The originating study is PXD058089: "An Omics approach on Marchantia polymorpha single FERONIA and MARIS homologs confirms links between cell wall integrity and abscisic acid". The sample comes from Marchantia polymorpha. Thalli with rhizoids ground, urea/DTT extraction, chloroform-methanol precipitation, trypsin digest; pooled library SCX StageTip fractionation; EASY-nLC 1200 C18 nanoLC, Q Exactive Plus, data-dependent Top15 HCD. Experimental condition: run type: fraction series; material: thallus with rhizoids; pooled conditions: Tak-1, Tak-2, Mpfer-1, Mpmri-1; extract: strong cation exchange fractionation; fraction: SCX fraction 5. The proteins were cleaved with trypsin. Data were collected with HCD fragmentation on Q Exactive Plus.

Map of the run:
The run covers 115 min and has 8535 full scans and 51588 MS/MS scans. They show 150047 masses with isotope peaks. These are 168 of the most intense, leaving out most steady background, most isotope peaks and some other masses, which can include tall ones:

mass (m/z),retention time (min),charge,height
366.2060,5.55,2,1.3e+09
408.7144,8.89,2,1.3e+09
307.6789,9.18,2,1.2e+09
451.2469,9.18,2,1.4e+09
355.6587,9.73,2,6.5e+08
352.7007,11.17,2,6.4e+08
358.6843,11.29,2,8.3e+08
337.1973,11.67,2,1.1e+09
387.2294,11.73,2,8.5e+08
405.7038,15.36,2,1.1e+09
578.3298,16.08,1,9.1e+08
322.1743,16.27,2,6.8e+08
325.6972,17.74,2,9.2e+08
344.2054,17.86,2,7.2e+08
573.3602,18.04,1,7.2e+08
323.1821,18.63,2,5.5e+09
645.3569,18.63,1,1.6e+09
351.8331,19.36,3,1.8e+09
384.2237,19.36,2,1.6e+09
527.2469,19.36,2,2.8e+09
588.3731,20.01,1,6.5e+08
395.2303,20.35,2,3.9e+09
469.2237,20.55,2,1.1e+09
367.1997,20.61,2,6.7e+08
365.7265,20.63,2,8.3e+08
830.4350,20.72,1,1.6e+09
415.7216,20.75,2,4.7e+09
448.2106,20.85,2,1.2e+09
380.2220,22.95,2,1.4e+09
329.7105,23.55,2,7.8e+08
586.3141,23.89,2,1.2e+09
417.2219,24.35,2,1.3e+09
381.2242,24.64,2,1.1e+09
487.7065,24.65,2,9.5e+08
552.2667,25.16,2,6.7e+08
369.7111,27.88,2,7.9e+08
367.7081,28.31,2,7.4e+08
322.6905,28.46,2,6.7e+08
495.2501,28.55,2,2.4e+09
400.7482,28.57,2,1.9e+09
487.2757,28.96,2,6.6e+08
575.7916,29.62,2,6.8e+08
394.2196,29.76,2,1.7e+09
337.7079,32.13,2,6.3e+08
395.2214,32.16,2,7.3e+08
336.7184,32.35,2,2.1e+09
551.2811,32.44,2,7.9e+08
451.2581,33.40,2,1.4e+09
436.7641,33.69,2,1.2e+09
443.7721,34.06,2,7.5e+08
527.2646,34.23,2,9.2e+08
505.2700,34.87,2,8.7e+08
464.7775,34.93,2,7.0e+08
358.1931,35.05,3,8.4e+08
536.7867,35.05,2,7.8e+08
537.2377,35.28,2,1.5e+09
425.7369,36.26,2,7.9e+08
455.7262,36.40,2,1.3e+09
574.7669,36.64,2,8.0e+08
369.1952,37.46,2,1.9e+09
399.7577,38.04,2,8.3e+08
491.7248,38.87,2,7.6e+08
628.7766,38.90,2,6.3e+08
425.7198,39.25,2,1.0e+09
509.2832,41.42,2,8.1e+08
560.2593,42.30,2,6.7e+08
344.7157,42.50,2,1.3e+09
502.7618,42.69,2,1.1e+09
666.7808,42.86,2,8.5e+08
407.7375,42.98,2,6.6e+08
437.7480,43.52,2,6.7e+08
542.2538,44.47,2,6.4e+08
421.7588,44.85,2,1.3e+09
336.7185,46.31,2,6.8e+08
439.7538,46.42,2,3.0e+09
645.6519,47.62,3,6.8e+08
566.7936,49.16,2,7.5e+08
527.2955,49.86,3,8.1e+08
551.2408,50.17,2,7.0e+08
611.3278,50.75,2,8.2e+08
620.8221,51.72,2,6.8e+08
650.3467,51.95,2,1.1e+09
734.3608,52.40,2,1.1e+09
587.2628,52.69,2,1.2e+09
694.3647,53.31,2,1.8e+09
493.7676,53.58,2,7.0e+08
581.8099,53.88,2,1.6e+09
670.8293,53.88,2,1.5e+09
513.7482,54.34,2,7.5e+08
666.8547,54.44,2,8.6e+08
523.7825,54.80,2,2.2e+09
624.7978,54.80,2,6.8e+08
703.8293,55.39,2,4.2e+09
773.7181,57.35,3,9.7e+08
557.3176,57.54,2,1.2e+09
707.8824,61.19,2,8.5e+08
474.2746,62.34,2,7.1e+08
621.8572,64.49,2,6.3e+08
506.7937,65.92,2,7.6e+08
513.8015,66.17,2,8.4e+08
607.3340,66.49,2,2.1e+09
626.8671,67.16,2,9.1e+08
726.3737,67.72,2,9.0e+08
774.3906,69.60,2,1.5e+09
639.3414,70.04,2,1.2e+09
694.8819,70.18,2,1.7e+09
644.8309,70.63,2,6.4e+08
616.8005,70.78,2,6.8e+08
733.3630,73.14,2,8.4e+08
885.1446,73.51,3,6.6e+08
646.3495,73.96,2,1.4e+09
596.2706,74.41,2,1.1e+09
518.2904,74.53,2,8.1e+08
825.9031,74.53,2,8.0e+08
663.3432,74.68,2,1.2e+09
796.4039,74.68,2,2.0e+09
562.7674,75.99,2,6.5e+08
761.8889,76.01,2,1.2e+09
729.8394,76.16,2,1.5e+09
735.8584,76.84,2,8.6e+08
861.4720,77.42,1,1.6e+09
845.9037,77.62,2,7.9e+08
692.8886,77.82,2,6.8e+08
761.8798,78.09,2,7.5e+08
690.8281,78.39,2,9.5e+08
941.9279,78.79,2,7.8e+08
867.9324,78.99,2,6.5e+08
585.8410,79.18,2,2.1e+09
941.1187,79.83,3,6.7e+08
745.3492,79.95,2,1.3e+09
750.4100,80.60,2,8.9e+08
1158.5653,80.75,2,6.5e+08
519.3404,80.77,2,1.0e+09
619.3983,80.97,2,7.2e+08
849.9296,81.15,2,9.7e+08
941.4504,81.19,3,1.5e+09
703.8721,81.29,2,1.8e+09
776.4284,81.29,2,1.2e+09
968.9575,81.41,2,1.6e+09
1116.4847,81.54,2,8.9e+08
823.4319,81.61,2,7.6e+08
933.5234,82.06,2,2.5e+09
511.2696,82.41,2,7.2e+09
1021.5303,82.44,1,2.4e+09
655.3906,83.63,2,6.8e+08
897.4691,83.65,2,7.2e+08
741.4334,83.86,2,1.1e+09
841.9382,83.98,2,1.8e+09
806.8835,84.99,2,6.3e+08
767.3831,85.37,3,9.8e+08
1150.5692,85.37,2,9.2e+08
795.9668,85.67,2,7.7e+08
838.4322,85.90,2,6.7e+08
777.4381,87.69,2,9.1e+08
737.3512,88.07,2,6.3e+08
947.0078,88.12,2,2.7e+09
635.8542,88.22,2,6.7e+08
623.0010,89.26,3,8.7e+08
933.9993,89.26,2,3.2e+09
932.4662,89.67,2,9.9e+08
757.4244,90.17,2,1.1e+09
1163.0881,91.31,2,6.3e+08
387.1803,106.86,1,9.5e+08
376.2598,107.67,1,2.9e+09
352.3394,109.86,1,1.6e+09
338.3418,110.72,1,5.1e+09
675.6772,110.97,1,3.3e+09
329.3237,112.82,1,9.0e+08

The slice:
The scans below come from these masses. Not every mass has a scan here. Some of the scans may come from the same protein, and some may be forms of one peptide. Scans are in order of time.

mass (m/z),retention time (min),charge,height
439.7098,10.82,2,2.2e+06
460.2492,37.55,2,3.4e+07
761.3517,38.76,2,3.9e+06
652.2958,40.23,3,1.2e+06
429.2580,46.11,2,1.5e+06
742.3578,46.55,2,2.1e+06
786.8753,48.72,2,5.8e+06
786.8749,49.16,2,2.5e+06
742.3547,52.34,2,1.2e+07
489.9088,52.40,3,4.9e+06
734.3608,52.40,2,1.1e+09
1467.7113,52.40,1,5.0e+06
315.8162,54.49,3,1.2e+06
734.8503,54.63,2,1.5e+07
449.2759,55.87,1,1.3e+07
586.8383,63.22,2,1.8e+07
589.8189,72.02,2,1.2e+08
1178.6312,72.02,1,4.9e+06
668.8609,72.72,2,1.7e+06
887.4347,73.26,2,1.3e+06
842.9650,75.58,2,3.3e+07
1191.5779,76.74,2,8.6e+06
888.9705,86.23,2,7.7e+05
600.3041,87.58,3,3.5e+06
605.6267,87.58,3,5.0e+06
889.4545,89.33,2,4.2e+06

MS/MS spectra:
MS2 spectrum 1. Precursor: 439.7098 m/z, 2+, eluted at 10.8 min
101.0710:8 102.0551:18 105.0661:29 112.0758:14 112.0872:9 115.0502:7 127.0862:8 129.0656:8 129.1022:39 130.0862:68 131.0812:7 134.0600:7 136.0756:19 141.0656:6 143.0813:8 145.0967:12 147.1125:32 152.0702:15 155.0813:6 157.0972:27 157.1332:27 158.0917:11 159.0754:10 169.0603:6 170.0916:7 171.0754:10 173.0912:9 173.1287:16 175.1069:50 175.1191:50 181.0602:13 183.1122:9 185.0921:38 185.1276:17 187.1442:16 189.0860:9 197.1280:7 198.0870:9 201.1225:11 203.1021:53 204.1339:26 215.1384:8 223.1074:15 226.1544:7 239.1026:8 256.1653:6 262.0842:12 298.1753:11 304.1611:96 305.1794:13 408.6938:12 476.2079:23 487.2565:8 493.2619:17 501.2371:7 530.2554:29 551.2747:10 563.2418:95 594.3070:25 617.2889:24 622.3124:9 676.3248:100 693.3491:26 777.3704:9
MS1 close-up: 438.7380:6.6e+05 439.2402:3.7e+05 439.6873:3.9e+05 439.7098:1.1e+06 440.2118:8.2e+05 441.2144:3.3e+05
First choice: TTTEDPSK - speculative
Source protein: Uncharacterized protein (AXG93_3104s1110, A0A176WQZ6), if the peptide is right
Fragment matches: y1+ 147.1125 | y6+ 676.3248 | y7+ 777.3704 | b2+ 203.1021 | y1-H2O+ 129.1022 | y1-NH3+ 130.0862 | b2-H2O+ 185.0921 | a2+ 175.1069 | E immonium 102.0551

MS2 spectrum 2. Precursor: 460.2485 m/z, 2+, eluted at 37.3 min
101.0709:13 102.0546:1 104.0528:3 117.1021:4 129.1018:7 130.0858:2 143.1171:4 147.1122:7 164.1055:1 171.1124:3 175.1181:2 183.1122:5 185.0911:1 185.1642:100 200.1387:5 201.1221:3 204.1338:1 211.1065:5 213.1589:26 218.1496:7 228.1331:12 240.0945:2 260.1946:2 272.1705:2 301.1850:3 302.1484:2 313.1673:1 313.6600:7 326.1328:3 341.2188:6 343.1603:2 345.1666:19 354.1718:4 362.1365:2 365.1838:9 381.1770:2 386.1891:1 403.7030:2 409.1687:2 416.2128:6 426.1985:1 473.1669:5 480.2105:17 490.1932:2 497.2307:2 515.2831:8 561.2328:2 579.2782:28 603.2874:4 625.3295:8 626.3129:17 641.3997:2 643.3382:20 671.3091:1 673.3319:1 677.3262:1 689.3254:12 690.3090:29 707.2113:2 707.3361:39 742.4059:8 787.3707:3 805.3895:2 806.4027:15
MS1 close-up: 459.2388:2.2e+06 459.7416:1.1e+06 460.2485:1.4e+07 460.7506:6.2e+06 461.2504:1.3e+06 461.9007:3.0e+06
First choice: IVQVDM(+15.99)AK - firm
Source protein: glutathione transferase (AXG93_412s1020, A0A176VP93)
Fragment matches: y1+ 147.1122 | y2+ 218.1496 | y3+ 365.1838 | y4+ 480.2105 | y5+ 579.2782 | y6+ 707.3361 | y6++ 354.1718 | y7+ 806.4027 | y7++ 403.7030 | b2+ 213.1589 | b3+ 341.2188 | y1-H2O+ 129.1018 | y1-NH3+ 130.0858 | y2-H2O+ 200.1387 | y2-NH3+ 201.1221 | y3-CH4SO+ 301.1850 | y4-CH4SO+ 416.2128 | y5-CH4SO+ 515.2831 | y6-CH4SO+ 643.3382 | y6-H2O+ 689.3254 | y6-NH3+ 690.3090 | y6-H2O++ 345.1666 | y7-CH4SO+ 742.4059 | a2+ 185.1642 | int(VQ) 228.1331 | int(QVD) 343.1603 | int(VDM(+15.99)) 362.1365 | int(QVDM(+15.99)) 490.1932 | Q immonium 101.0709 | M immonium 104.0528

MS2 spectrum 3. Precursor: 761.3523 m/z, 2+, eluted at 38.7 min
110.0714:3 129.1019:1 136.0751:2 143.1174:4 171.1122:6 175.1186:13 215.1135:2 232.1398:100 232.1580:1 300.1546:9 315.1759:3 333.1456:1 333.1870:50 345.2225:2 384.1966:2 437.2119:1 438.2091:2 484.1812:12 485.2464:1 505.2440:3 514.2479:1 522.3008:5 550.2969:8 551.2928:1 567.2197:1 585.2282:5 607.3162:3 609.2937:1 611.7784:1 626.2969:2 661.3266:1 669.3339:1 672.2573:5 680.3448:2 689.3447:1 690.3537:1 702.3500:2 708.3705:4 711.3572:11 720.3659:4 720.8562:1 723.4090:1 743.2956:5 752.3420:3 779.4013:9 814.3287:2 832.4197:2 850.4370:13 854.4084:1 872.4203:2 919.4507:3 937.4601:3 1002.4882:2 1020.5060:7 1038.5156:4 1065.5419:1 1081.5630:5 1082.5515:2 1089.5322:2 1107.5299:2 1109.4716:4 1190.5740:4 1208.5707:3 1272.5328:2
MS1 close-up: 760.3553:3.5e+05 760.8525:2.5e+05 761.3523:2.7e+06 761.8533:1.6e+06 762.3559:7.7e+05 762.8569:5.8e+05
First choice: GIEIHGTAASTC(+47.98)TGR - good
Source protein: glutathione transferase (AXG93_412s1020, A0A176VP93)
Fragment matches: y1+ 175.1186 | y2+ 232.1398 | y3+ 333.1870 | y4+ 484.1812 | y5+ 585.2282 | y6+ 672.2573 | y7+ 743.2956 | y8+ 814.3287 | y11+ 1109.4716 | y12++ 611.7784 | b2+ 171.1122 | b3+ 300.1546 | b5+ 550.2969 | b6+ 607.3162 | b7+ 708.3705 | b8+ 779.4013 | b9+ 850.4370 | b11+ 1038.5156 | y2-NH3+ 215.1135 | y3-H2O+ 315.1759 | y5-H2O+ 567.2197 | b7-H2O+ 690.3537 | b9-H2O+ 832.4197 | b10-H2O+ 919.4507 | b11-H2O+ 1020.5060 | a2+ 143.1174 | a5+ 522.3008 | prec-H2O++ 752.3420 | int(EIHG) 437.2119 | H immonium 110.0714

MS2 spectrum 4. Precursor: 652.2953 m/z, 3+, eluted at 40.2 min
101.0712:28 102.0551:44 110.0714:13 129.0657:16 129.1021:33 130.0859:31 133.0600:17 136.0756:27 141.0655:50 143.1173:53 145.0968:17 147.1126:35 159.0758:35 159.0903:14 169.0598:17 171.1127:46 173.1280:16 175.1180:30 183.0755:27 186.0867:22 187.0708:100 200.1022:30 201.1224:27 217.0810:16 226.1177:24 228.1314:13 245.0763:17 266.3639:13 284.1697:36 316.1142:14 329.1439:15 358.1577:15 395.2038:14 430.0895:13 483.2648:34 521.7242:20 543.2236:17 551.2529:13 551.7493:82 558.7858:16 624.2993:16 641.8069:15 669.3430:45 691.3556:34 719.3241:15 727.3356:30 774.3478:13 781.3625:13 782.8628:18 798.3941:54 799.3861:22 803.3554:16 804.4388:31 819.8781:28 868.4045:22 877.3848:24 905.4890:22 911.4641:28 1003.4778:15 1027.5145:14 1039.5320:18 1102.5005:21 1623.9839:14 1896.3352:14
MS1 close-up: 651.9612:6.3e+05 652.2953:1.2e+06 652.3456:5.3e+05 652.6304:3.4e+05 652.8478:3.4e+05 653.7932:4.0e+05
First choice: ADEGQGDNQQIEWAQHK picked at isotope +1 - firm
Source protein: Beta-fructofuranosidase (Mp_4g16290, A0AAF6BAG5)
Fragment matches: y1+ 147.1126 | y2+ 284.1697 | y4+ 483.2648 | y5+ 669.3430 | y6+ 798.3941 | y7+ 911.4641 | y8+ 1039.5320 | y12++ 727.3356 | y14++ 819.8781 | b2+ 187.0708 | b3+ 316.1142 | y1-H2O+ 129.1021 | y1-NH3+ 130.0859 | y3-NH3+ 395.2038 | y6-NH3+ 781.3625 | y13-NH3++ 782.8628 | b2-H2O+ 169.0598 | a2+ 159.0758 | Q immonium 101.0712 | E immonium 102.0551 | H immonium 110.0714 | W immonium 159.0903

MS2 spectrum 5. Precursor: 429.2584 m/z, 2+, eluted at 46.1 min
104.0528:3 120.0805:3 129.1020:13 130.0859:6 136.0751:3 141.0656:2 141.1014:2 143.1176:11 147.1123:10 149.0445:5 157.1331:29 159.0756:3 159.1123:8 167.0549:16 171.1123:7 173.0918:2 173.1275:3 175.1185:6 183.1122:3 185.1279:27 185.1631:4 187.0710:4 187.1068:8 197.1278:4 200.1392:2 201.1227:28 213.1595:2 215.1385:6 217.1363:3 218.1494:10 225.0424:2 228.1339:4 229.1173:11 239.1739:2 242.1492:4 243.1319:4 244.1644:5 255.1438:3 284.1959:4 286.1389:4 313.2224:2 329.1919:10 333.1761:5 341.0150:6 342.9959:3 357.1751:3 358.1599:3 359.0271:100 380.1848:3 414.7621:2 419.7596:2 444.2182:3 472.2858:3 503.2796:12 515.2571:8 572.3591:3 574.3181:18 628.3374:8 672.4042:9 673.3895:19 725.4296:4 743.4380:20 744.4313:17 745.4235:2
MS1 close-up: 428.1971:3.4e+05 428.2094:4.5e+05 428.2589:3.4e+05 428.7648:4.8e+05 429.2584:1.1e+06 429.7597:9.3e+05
First choice: LAVAGIDAK - firm
Source protein: Uncharacterized protein (AXG93_1823s1020, A0A176VWK6)
Fragment matches: y1+ 147.1123 | y2+ 218.1494 | y3+ 333.1761 | y5+ 503.2796 | y6+ 574.3181 | y7+ 673.3895 | b2+ 185.1279 | b3+ 284.1959 | y1-H2O+ 129.1020 | y1-NH3+ 130.0859 | y2-H2O+ 200.1392 | y2-NH3+ 201.1227 | a2+ 157.1331 | int(VAG) 228.1339 | int(AVA) 242.1492 | int(GID) 286.1389 | int(AGID) 357.1751

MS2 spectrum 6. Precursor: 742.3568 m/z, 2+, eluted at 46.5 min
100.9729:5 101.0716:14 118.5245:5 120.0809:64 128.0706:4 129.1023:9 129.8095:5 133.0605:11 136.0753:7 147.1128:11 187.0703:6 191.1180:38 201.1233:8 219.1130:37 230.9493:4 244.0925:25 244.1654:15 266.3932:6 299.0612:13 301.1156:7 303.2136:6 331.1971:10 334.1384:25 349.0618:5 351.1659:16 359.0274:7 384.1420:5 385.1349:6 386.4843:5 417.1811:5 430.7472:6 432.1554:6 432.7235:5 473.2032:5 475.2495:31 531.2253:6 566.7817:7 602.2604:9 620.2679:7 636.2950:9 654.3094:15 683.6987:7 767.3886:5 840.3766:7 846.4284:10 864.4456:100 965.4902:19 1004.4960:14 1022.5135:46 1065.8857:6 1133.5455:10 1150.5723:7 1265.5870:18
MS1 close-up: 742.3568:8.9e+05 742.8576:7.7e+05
First choice: unknown

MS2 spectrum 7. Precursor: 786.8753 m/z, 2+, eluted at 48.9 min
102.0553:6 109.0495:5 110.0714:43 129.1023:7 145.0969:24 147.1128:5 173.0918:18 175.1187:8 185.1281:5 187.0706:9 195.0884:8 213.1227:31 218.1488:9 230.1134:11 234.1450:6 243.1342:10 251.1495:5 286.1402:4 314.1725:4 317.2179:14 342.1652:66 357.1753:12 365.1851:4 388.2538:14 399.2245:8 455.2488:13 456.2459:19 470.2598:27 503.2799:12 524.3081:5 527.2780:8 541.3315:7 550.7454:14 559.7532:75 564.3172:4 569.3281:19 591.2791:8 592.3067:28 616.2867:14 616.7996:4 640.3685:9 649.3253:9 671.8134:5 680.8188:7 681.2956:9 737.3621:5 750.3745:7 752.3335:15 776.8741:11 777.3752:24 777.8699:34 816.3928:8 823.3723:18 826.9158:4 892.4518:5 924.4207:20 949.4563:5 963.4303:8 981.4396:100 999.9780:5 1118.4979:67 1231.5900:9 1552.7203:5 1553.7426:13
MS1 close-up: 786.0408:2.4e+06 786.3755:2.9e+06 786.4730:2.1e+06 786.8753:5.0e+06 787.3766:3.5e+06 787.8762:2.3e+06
First choice: (+42.01)-GIEIHGTAASTC(+57.02)TGR - firm
Source protein: glutathione transferase (AXG93_412s1020, A0A176VP93)
Fragment matches: y1+ 175.1187 | y6+ 681.2956 | y7+ 752.3335 | y8+ 823.3723 | y9+ 924.4207 | y10+ 981.4396 | y11+ 1118.4979 | y11++ 559.7532 | y12+ 1231.5900 | y13++ 680.8188 | y14++ 737.3621 | b2+ 213.1227 | b3+ 342.1652 | b4+ 455.2488 | b5+ 592.3067 | b6+ 649.3253 | b7+ 750.3745 | b9+ 892.4518 | y10-H2O+ 963.4303 | y11-H2O++ 550.7454 | y13-H2O++ 671.8134 | a2+ 185.1281 | a3+ 314.1725 | prec-H2O++ 777.8699 | int(TA-CO) 145.0969 | int(TA) 173.0918 | int(HG) 195.0884 | int(GTA) 230.1134 | int(IE) 243.1342 | int(IH) 251.1495 | E immonium 102.0553 | H immonium 110.0714

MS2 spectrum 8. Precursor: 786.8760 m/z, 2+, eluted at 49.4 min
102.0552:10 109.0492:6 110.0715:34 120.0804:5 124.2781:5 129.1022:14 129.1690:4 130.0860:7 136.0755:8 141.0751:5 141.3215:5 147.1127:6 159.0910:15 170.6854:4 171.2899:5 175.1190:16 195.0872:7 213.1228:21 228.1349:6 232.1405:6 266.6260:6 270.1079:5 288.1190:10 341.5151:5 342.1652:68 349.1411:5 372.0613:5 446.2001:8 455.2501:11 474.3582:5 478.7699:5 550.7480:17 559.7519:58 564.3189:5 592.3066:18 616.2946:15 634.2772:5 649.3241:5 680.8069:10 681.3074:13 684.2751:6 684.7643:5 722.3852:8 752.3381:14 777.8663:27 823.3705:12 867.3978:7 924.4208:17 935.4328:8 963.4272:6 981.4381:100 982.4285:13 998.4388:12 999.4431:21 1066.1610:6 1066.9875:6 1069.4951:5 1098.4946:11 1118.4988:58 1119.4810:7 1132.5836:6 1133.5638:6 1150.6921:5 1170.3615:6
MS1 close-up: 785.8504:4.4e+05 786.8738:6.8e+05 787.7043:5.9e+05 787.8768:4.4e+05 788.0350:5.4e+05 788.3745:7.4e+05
The same precursor as scan 7. Recurring here: that scan's y1+, y7+, y8+, y9+, y10+, y11+, y11++ and y13++.
First choice: (+42.01)-GIEIHGTAASTC(+57.02)TGR - firm
Source protein: glutathione transferase (AXG93_412s1020, A0A176VP93)
Fragment matches: y1+ 175.1190 | y2+ 232.1405 | y7+ 752.3381 | y8+ 823.3705 | y9+ 924.4208 | y10+ 981.4381 | y11+ 1118.4988 | y11++ 559.7519 | y12++ 616.2946 | y13++ 680.8069 | b2+ 213.1228 | b3+ 342.1652 | b4+ 455.2501 | b5+ 592.3066 | b6+ 649.3241 | y10-H2O+ 963.4272 | y11-H2O++ 550.7480 | prec-H2O++ 777.8663 | int(HG) 195.0872 | E immonium 102.0552 | H immonium 110.0715 | y13++ isotope 681.3074

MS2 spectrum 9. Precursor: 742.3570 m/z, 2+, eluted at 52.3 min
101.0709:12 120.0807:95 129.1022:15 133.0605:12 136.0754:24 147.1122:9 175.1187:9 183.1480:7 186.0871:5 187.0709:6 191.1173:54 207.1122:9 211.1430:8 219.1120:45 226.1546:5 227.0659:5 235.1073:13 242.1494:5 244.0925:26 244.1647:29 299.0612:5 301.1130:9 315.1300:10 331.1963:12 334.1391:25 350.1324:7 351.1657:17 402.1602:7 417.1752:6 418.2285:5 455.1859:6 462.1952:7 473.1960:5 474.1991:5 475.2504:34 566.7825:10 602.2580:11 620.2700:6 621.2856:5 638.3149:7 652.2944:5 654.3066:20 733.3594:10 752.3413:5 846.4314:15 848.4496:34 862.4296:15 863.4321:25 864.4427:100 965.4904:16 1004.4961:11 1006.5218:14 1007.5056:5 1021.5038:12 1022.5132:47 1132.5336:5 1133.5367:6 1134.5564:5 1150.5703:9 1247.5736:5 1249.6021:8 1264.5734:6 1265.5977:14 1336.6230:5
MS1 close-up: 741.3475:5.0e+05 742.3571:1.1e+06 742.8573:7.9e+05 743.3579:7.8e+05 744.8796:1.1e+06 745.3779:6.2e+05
First choice: FADQGTP(+15.99)LYGSSPK - fair
Source protein: glutathione transferase (AXG93_412s1020, A0A176VP93), if the peptide is right
Fragment matches: y1+ 147.1122 | y2+ 244.1647 | y3+ 331.1963 | y4+ 418.2285 | y5+ 475.2504 | y6+ 638.3149 | y8+ 864.4427 | y9+ 965.4904 | y10+ 1022.5132 | y11+ 1150.5703 | y12+ 1265.5977 | y13+ 1336.6230 | b2+ 219.1120 | b3+ 334.1391 | b4+ 462.1952 | b6+ 620.2700 | y1-H2O+ 129.1022 | y2-H2O+ 226.1546 | y6-NH3+ 621.2856 | y8-H2O+ 846.4314 | y10-H2O+ 1004.4961 | y11-NH3+ 1133.5367 | y11-H2O++ 566.7825 | b6-H2O+ 602.2580 | a2+ 191.1173 | int(QG) 186.0871 | int(AD) 187.0709 | int(DQ) 244.0925 | int(DQG) 301.1130 | int(ADQ) 315.1300 | int(DQGT) 402.1602 | Q immonium 101.0709 | F immonium 120.0807 | Y immonium 136.0754

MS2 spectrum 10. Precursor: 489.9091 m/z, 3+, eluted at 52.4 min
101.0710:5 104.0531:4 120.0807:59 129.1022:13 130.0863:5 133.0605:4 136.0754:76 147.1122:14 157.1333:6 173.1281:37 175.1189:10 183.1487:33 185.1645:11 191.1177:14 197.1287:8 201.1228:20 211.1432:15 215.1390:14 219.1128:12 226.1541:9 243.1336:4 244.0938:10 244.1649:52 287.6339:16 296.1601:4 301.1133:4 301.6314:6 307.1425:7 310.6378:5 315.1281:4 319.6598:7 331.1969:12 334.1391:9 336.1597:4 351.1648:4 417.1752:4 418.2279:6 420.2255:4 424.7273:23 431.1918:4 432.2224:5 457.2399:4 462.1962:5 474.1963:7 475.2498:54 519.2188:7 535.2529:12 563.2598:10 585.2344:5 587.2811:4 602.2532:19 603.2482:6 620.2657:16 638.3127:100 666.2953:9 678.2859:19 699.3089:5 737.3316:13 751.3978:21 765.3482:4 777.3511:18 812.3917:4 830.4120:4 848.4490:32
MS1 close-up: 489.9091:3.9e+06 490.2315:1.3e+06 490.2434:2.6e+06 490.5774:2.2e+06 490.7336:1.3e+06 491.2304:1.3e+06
First choice: FADQGTPLYGSSPK - firm
Source protein: glutathione transferase (AXG93_412s1020, A0A176VP93)
Fragment matches: y1+ 147.1122 | y2+ 244.1649 | y3+ 331.1969 | y4+ 418.2279 | y5+ 475.2498 | y6+ 638.3127 | y6++ 319.6598 | y7+ 751.3978 | y8+ 848.4490 | y8++ 424.7273 | b2+ 219.1128 | b3+ 334.1391 | b4+ 462.1962 | b5+ 519.2188 | b6+ 620.2657 | y1-H2O+ 129.1022 | y1-NH3+ 130.0863 | y2-H2O+ 226.1541 | y5-H2O+ 457.2399 | b6-H2O+ 602.2532 | b7-H2O+ 699.3089 | b8-H2O+ 812.3917 | a2+ 191.1177 | int(PL-CO) 183.1487 | int(PL) 211.1432 | int(DQ) 244.0938 | int(DQG) 301.1133 | int(ADQ) 315.1281 | Q immonium 101.0710 | F immonium 120.0807 | Y immonium 136.0754
Probable second peptide in the scan: ELAMDLC(+57.02)K, 2+, precursor 490.23. Ions: b2+ 243.1336 | y2+ 307.1425 | y3+ 420.2255 | y4+ 535.2529 | y5+ 666.2953 | y6+ 737.3316

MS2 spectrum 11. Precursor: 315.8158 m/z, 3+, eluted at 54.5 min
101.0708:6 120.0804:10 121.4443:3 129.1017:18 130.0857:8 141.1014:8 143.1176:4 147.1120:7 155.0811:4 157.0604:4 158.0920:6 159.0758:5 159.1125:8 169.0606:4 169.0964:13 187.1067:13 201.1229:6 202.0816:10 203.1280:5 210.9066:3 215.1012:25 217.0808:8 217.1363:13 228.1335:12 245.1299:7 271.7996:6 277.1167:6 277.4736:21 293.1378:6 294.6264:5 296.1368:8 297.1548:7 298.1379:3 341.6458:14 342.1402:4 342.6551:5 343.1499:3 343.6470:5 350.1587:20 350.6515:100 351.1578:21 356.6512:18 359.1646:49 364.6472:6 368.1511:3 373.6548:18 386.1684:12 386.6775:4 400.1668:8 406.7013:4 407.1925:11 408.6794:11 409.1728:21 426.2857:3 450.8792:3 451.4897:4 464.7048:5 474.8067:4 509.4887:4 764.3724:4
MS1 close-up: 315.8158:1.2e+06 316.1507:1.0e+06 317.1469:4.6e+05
First choice: no confident match

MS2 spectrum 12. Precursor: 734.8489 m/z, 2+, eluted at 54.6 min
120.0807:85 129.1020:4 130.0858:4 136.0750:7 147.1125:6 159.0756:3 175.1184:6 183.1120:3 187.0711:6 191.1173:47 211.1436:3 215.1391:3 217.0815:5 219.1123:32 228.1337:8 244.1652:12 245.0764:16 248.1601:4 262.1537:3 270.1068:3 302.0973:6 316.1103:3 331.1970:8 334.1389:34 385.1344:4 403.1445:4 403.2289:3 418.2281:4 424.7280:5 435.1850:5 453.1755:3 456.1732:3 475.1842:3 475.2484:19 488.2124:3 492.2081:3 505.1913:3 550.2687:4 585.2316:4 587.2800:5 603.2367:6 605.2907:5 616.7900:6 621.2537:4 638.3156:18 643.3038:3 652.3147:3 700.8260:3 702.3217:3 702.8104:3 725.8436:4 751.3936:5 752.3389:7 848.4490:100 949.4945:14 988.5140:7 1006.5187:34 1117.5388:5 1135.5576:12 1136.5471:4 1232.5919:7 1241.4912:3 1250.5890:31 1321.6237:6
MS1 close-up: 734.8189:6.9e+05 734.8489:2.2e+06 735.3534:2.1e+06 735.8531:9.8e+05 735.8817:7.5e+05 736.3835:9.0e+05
Relative to scan 10, the neutral mass is about 0.98 Da heavier. Shared peaks include scan 10's y2+, y3+, y4+, y5+, y6+, y7+, y8+ and y8++. Moved by the same mass: that scan's b6+ to 621.2537.
First choice: FADQ(+0.98)GTPLYGSSPK - firm
Source protein: glutathione transferase (AXG93_412s1020, A0A176VP93)
Fragment matches: y1+ 147.1125 | y2+ 244.1652 | y3+ 331.1970 | y4+ 418.2281 | y5+ 475.2484 | y6+ 638.3156 | y7+ 751.3936 | y8+ 848.4490 | y8++ 424.7280 | y9+ 949.4945 | y10+ 1006.5187 | y11+ 1135.5576 | y12+ 1250.5890 | y13+ 1321.6237 | b2+ 219.1123 | b3+ 334.1389 | b6+ 621.2537 | y1-H2O+ 129.1020 | y1-NH3+ 130.0858 | y10-H2O+ 988.5140 | y12-H2O++ 616.7900 | y13-H2O++ 652.3147 | b6-H2O+ 603.2367 | a2+ 191.1173 | prec-H2O++ 725.8436 | int(GT) 159.0756 | int(AD) 187.0711 | int(PL) 211.1436 | int(DQ(+0.98)-CO) 217.0815 | int(DQ(+0.98)) 245.0764 | int(DQ(+0.98)G) 302.0973 | int(ADQ(+0.98)) 316.1103 | int(DQ(+0.98)GT) 403.1445 | int(PLYGSS) 605.2907 | F immonium 120.0807 | Y immonium 136.0750

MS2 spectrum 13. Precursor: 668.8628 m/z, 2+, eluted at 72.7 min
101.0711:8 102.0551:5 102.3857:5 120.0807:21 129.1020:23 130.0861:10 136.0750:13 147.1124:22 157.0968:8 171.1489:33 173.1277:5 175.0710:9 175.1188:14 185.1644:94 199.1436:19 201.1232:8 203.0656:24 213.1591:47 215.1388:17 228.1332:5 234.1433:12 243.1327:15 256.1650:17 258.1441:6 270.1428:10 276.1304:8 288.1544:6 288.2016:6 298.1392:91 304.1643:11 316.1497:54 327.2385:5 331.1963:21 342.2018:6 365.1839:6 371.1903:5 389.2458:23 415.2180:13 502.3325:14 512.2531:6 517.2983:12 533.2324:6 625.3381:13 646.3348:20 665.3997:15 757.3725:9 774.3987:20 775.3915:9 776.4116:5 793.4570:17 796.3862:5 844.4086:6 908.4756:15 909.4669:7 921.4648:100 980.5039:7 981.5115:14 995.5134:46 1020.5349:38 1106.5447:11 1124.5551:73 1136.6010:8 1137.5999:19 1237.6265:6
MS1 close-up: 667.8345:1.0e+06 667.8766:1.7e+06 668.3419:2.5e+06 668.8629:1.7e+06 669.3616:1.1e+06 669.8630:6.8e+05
First choice: VLESDQYLTLR - good
Source protein: Beta-fructofuranosidase (Mp_4g16290, A0AAF6BAG5)
Fragment matches: y1+ 175.1188 | y2+ 288.2016 | y3+ 389.2458 | y4+ 502.3325 | y5+ 665.3997 | y6+ 793.4570 | y7+ 908.4756 | y8+ 995.5134 | y9+ 1124.5551 | y10+ 1237.6265 | b2+ 213.1591 | b3+ 342.2018 | y9-H2O+ 1106.5447 | a2+ 185.1644 | Q immonium 101.0711 | E immonium 102.0551 | Y immonium 136.0750

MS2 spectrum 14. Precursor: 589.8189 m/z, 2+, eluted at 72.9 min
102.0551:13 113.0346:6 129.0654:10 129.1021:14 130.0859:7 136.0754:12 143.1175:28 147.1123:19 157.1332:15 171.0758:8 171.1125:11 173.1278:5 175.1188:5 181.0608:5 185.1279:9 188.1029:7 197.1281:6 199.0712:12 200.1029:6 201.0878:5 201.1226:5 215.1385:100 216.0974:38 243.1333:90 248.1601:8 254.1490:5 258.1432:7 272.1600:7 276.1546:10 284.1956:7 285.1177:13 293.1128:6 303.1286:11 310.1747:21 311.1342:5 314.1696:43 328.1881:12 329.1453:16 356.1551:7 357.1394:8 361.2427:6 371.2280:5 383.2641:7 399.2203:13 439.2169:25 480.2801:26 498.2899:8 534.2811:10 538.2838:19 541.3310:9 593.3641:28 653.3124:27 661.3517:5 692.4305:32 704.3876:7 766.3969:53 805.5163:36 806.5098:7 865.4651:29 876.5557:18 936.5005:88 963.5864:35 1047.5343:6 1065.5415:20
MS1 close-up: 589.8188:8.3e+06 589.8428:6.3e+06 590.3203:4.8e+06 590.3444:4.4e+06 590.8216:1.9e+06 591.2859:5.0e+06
First choice: LEAVLDVYEK - firm
Source protein: glutathione transferase (AXG93_412s1020, A0A176VP93)
Fragment matches: y1+ 147.1123 | y2+ 276.1546 | y3+ 439.2169 | y4+ 538.2838 | y5+ 653.3124 | y6+ 766.3969 | y7+ 865.4651 | y8+ 936.5005 | y9+ 1065.5415 | b2+ 243.1333 | b3+ 314.1696 | y1-H2O+ 129.1021 | y1-NH3+ 130.0859 | y2-H2O+ 258.1432 | y9-H2O+ 1047.5343 | a2+ 215.1385 | int(AV-CO) 143.1175 | int(AV) 171.1125 | int(EA) 201.0878 | int(AVL) 284.1956 | int(YE) 293.1128 | int(VLD) 328.1881 | int(AVLD) 399.2203 | E immonium 102.0551 | Y immonium 136.0754
Probable second peptide in the scan: TNSALVIGIYK, 2+, precursor 589.84. Ions: b2+ 216.0974 | b3+ 303.1286 | y2+ 310.1747 | y4+ 480.2801 | y5+ 593.3641 | y6+ 692.4305 | y7+ 805.5163 | y8+ 876.5557 | y9+ 963.5864

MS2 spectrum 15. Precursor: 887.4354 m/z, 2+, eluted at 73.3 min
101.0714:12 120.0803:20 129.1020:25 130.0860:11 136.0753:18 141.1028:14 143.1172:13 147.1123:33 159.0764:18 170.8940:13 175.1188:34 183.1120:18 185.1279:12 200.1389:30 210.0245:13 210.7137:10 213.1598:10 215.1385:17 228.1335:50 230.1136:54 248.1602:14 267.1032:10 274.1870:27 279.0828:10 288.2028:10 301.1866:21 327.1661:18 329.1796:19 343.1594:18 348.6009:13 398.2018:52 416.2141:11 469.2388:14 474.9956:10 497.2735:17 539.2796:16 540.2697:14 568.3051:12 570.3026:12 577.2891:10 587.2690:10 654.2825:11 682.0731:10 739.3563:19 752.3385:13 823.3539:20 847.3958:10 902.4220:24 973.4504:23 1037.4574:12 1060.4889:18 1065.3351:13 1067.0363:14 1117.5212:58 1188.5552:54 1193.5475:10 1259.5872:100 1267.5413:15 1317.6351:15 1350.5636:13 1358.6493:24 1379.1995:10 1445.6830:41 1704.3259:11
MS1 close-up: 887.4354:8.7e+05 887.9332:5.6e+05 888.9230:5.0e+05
First choice: TGAVSVAAGSAYAEFGSTK - firm
Source protein: Uncharacterized protein (AXG93_1160s1160, A0A176VLI4)
Fragment matches: y1+ 147.1123 | y2+ 248.1602 | y5+ 539.2796 | y7+ 739.3563 | y8+ 902.4220 | y9+ 973.4504 | y10+ 1060.4889 | y11+ 1117.5212 | y12+ 1188.5552 | y13+ 1259.5872 | y14+ 1358.6493 | y15+ 1445.6830 | b2+ 159.0764 | b3+ 230.1136 | b4+ 329.1796 | b5+ 416.2141 | y1-H2O+ 129.1020 | y1-NH3+ 130.0860 | b5-H2O+ 398.2018 | b6-H2O+ 497.2735 | b7-H2O+ 568.3051 | a4+ 301.1866 | int(GAV) 228.1335 | F immonium 120.0803 | Y immonium 136.0753

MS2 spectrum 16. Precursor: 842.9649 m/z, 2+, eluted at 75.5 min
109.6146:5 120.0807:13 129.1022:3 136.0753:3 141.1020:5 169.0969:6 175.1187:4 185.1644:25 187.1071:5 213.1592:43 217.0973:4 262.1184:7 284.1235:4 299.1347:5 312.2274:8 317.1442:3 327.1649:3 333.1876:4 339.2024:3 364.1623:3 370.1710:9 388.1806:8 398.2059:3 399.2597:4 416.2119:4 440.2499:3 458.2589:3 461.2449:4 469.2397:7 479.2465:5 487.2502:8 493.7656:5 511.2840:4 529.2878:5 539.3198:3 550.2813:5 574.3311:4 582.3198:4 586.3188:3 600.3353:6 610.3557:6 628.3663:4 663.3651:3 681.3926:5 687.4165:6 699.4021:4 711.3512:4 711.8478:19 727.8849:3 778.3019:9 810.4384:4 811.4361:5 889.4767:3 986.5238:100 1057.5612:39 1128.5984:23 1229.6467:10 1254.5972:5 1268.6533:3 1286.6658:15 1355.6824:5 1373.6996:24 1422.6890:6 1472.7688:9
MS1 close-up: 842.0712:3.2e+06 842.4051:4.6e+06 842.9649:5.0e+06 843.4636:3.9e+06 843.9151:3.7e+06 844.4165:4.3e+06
First choice: VIVSGTAAPSDILQASR - firm
Source protein: HMA domain-containing protein (Mp_3g01980, A0AAF6AWH0)
Fragment matches: y1+ 175.1187 | y3+ 333.1876 | y4+ 461.2449 | y5+ 574.3311 | y6+ 687.4165 | y8+ 889.4767 | y9+ 986.5238 | y9++ 493.7656 | y10+ 1057.5612 | y10++ 529.2878 | y11+ 1128.5984 | y12+ 1229.6467 | y13+ 1286.6658 | y14+ 1373.6996 | y15+ 1472.7688 | b2+ 213.1592 | b3+ 312.2274 | b4+ 399.2597 | b7+ 628.3663 | b8+ 699.4021 | y13-H2O+ 1268.6533 | y14-H2O+ 1355.6824 | y15-H2O++ 727.8849 | b6-H2O+ 539.3198 | b7-H2O+ 610.3557 | b8-H2O+ 681.3926 | a2+ 185.1644 | int(AP-CO) 141.1020 | int(AP) 169.0969 | int(VS) 187.1071 | int(SGTA) 317.1442 | int(AAPS) 327.1649

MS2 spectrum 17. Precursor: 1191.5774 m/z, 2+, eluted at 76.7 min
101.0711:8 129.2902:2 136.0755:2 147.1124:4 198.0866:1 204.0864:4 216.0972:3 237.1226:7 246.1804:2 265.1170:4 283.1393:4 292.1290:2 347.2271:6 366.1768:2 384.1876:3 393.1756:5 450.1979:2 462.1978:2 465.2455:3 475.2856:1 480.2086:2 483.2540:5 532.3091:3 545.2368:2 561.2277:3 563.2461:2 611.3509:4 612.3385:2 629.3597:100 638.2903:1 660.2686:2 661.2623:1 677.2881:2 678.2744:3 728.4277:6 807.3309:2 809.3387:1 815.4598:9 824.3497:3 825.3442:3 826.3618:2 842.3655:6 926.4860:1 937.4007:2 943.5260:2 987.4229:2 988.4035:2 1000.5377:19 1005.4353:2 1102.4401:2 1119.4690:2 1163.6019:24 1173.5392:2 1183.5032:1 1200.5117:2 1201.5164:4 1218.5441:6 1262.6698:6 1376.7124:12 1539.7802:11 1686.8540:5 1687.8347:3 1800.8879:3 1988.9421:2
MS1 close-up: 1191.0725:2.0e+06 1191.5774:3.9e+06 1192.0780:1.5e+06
First choice: TYQSTNFYNVYGQSVPGQTVK picked at isotope +1 - firm
Source protein: HMA domain-containing protein (Mp_3g01980, A0AAF6AWH0)
Fragment matches: y1+ 147.1124 | y2+ 246.1804 | y3+ 347.2271 | y4+ 475.2856 | y5+ 532.3091 | y6+ 629.3597 | y7+ 728.4277 | y8+ 815.4598 | y9+ 943.5260 | y10+ 1000.5377 | y11+ 1163.6019 | y12+ 1262.6698 | y13+ 1376.7124 | y14+ 1539.7802 | y15+ 1686.8540 | y16+ 1800.8879 | b2+ 265.1170 | b3+ 393.1756 | b4+ 480.2086 | b7+ 842.3655 | b8+ 1005.4353 | b9+ 1119.4690 | b10+ 1218.5441 | y6-H2O+ 611.3509 | y6-NH3+ 612.3385 | y9-NH3+ 926.4860 | b4-H2O+ 462.1978 | b5-H2O+ 563.2461 | b6-H2O+ 677.2881 | b6-NH3+ 678.2744 | b7-H2O+ 824.3497 | b7-NH3+ 825.3442 | b8-H2O+ 987.4229 | b8-NH3+ 988.4035 | b9-NH3+ 1102.4401 | b10-NH3+ 1201.5164 | a2+ 237.1226 | int(QS-H2O) 198.0866 | int(QS) 216.0972 | int(PGQ) 283.1393 | int(YQ) 292.1290 | int(PGQT) 384.1876 | int(STNF) 450.1979 | int(PGQTV) 483.2540 | Q immonium 101.0711 | Y immonium 136.0755

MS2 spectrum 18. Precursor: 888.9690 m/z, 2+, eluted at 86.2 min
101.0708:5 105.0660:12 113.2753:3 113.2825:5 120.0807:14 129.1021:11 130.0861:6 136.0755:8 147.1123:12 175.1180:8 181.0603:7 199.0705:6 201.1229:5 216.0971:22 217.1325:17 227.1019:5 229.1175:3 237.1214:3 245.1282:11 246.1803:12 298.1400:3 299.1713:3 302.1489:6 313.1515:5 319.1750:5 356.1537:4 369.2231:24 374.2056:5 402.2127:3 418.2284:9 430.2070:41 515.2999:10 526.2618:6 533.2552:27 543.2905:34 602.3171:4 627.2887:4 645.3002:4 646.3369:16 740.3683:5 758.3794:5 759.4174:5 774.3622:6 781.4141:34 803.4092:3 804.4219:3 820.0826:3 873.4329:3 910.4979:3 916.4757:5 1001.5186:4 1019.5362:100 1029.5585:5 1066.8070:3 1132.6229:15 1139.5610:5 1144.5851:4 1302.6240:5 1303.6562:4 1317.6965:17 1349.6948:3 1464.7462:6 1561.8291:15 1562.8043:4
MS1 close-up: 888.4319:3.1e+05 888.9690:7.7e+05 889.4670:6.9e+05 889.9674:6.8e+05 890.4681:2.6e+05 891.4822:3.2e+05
First choice: SQPFGQIPYIIDGDVK - good
Source protein: glutathione transferase (AXG93_412s1020, A0A176VP93)
Fragment matches: y1+ 147.1123 | y2+ 246.1803 | y4+ 418.2284 | y5+ 533.2552 | y6+ 646.3369 | y7+ 759.4174 | y9+ 1019.5362 | y10+ 1132.6229 | y12+ 1317.6965 | y14+ 1561.8291 | y14++ 781.4141 | b2+ 216.0971 | b3+ 313.1515 | b6+ 645.3002 | b7+ 758.3794 | y1-H2O+ 129.1021 | y1-NH3+ 130.0861 | y9-H2O+ 1001.5186 | b2-NH3+ 199.0705 | b6-H2O+ 627.2887 | b7-H2O+ 740.3683 | int(ID-CO) 201.1229 | int(PF-CO) 217.1325 | int(ID) 229.1175 | int(PF) 245.1282 | int(GQI) 299.1713 | int(PFG) 302.1489 | int(IPY) 374.2056 | int(QPFG) 430.2070 | int(PFGQI) 543.2905 | int(PYIID) 602.3171 | Q immonium 101.0708 | F immonium 120.0807 | Y immonium 136.0755

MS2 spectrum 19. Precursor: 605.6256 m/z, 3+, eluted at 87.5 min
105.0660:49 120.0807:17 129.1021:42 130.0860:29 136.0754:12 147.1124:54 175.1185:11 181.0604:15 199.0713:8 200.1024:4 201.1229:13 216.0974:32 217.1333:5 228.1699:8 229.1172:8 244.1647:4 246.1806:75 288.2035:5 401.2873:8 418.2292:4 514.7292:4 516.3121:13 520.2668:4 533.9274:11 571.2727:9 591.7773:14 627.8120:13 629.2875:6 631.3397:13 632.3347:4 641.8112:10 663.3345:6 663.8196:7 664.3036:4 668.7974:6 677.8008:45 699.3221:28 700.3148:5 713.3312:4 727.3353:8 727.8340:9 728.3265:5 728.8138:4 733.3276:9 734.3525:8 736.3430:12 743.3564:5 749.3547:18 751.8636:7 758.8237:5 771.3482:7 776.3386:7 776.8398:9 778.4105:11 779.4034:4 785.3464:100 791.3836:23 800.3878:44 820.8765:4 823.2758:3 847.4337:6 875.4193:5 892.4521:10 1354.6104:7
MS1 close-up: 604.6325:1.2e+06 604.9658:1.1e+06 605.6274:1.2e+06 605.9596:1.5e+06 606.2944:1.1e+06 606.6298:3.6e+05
First choice: SQPFGQIPYIIDGDVK, carrying a calcium ion in place of two protons (+37.947 Da) at an undetermined site - tentative
Source protein: glutathione transferase (AXG93_412s1020, A0A176VP93), if the peptide is right
Fragment matches: y1+ 147.1124 | y2+ 246.1806 | y4+ 418.2292 | y13++ 751.8636 | y14++ 800.3878 | y14+++ 533.9274 | b2+ 216.0974 | y1-H2O+ 129.1021 | y1-NH3+ 130.0860 | y2-H2O+ 228.1699 | y14-H2O++ 791.3836 | b2-NH3+ 199.0713 | F immonium 120.0807 | Y immonium 136.0754

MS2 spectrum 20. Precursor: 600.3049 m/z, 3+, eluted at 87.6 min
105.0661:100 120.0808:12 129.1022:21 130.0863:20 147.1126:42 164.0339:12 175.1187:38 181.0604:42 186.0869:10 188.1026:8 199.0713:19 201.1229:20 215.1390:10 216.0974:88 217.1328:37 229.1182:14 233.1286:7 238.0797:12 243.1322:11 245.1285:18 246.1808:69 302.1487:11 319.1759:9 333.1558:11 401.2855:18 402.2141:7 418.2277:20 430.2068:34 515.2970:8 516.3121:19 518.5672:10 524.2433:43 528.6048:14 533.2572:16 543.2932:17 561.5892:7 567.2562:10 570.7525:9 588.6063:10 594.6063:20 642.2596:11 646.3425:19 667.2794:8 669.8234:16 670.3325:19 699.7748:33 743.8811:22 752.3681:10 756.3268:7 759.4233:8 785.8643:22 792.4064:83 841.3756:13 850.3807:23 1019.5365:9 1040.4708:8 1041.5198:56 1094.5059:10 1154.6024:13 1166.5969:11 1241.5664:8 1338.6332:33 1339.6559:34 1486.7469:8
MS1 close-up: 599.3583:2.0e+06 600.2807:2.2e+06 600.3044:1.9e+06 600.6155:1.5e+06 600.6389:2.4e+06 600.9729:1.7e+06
First choice: no reliable match

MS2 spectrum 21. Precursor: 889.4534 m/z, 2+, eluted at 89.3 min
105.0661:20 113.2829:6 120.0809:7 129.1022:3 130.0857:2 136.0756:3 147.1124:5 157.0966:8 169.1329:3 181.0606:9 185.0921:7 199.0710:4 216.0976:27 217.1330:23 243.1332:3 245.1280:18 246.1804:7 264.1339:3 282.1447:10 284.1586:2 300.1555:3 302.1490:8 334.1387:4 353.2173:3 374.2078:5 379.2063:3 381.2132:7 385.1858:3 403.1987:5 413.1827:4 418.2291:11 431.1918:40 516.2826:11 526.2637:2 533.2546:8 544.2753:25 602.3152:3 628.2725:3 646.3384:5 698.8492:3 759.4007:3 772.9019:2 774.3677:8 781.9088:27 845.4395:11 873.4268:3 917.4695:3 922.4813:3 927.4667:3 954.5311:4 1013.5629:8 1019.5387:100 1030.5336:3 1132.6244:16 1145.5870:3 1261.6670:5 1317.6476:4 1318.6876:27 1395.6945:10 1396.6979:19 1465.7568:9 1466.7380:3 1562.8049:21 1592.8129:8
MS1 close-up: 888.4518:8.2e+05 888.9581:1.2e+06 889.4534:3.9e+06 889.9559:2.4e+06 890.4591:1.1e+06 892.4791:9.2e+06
Against scan 18, the neutral mass is about 0.97 Da heavier. Shared peaks include scan 18's b2+, y1+, y2+, y4+, y5+, y6+, y9+ and y10+. Moved by the same mass, divided by the ion's charge: scan 18's y12+ to 1318.6876, y14+ to 1562.8049, y14++ to 781.9088.
First choice: SQPFGQ(+0.98)IPYIIDGDVK - firm
Source protein: glutathione transferase (AXG93_412s1020, A0A176VP93)
Fragment matches: y1+ 147.1124 | y2+ 246.1804 | y4+ 418.2291 | y5+ 533.2546 | y6+ 646.3384 | y8+ 922.4813 | y9+ 1019.5387 | y10+ 1132.6244 | y11+ 1261.6670 | y12+ 1318.6876 | y13+ 1465.7568 | y14+ 1562.8049 | y14++ 781.9088 | b2+ 216.0976 | y1-H2O+ 129.1022 | y1-NH3+ 130.0857 | y14-H2O++ 772.9019 | b2-NH3+ 199.0710 | b6-H2O+ 628.2725 | int(PF-CO) 217.1330 | int(Q(+0.98)I) 243.1332 | int(PF) 245.1280 | int(GQ(+0.98)I) 300.1555 | int(PFG) 302.1490 | int(FGQ(+0.98)) 334.1387 | int(IPY) 374.2078 | int(PFGQ(+0.98)) 431.1918 | int(PFGQ(+0.98)I) 544.2753 | int(PYIID) 602.3152 | F immonium 120.0809 | Y immonium 136.0756

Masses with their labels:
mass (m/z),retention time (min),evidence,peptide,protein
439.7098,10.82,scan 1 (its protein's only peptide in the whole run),TTTEDPSK (only a guess),"Uncharacterized protein (A0A176WQZ6), if the peptide is right (rests on one peptide)"
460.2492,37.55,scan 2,IVQVDM(+15.99)AK,glutathione transferase (A0A176VP93)
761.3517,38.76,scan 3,GIEIHGTAASTC(+47.98)TGR,glutathione transferase (A0A176VP93)
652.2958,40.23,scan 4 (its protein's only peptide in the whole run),ADEGQGDNQQIEWAQHK picked at isotope +1,Beta-fructofuranosidase (A0AAF6BAG5) (rests on one peptide)
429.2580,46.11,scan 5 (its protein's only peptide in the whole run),LAVAGIDAK,Uncharacterized protein (A0A176VWK6) (rests on one peptide)
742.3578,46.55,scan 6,not assigned,-
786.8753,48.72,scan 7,(+42.01)-GIEIHGTAASTC(+57.02)TGR,glutathione transferase (A0A176VP93)
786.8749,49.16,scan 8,(+42.01)-GIEIHGTAASTC(+57.02)TGR,glutathione transferase (A0A176VP93)
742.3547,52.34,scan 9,FADQGTP(+15.99)LYGSSPK (uncertain),"glutathione transferase (A0A176VP93), if the peptide is right"
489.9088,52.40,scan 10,FADQGTPLYGSSPK,glutathione transferase (A0A176VP93)
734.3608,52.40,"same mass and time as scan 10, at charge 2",FADQGTPLYGSSPK,glutathione transferase (A0A176VP93)
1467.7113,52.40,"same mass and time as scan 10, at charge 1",FADQGTPLYGSSPK,glutathione transferase (A0A176VP93)
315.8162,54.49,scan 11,not assigned,-
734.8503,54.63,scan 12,FADQ(+0.98)GTPLYGSSPK,glutathione transferase (A0A176VP93)
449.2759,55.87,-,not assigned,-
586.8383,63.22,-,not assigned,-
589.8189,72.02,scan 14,LEAVLDVYEK,glutathione transferase (A0A176VP93)
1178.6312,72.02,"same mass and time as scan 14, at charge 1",LEAVLDVYEK,glutathione transferase (A0A176VP93)
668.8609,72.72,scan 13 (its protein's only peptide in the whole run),VLESDQYLTLR,Beta-fructofuranosidase (A0AAF6BAG5) (rests on one peptide)
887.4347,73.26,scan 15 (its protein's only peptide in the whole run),TGAVSVAAGSAYAEFGSTK,Uncharacterized protein (A0A176VLI4) (rests on one peptide)
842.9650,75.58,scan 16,VIVSGTAAPSDILQASR,HMA domain-containing protein (A0AAF6AWH0)
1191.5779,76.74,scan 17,TYQSTNFYNVYGQSVPGQTVK picked at isotope +1,HMA domain-containing protein (A0AAF6AWH0)
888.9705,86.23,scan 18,SQPFGQIPYIIDGDVK,glutathione transferase (A0A176VP93)
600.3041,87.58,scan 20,not assigned,-
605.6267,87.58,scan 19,SQPFGQIPYIIDGDVK with a calcium ion in place of two protons (+37.947 Da) (unlocalised) (only a guess),"glutathione transferase (A0A176VP93), if the peptide is right"
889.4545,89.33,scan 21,SQPFGQ(+0.98)IPYIIDGDVK,glutathione transferase (A0A176VP93)

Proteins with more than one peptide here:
- Scans 2, 3, 7, 8, 10, 12, 14, 18 and 21: 5 peptides of glutathione transferase (AXG93_412s1020, A0A176VP93). These scans cover residues 2-16, 31-38, 49-64, 79-92 and 141-150 of its 217 residues. Scans 9 and 19 may belong here too.
- Scans 4 and 13: 2 peptides of Beta-fructofuranosidase (Mp_4g16290, A0AAF6BAG5). These scans cover residues 49-65 and 569-579 of its 646 residues.
- Scans 16 and 17: 2 peptides of HMA domain-containing protein (Mp_3g01980, A0AAF6AWH0). These scans cover residues 165-185 and 221-237 of its 248 residues.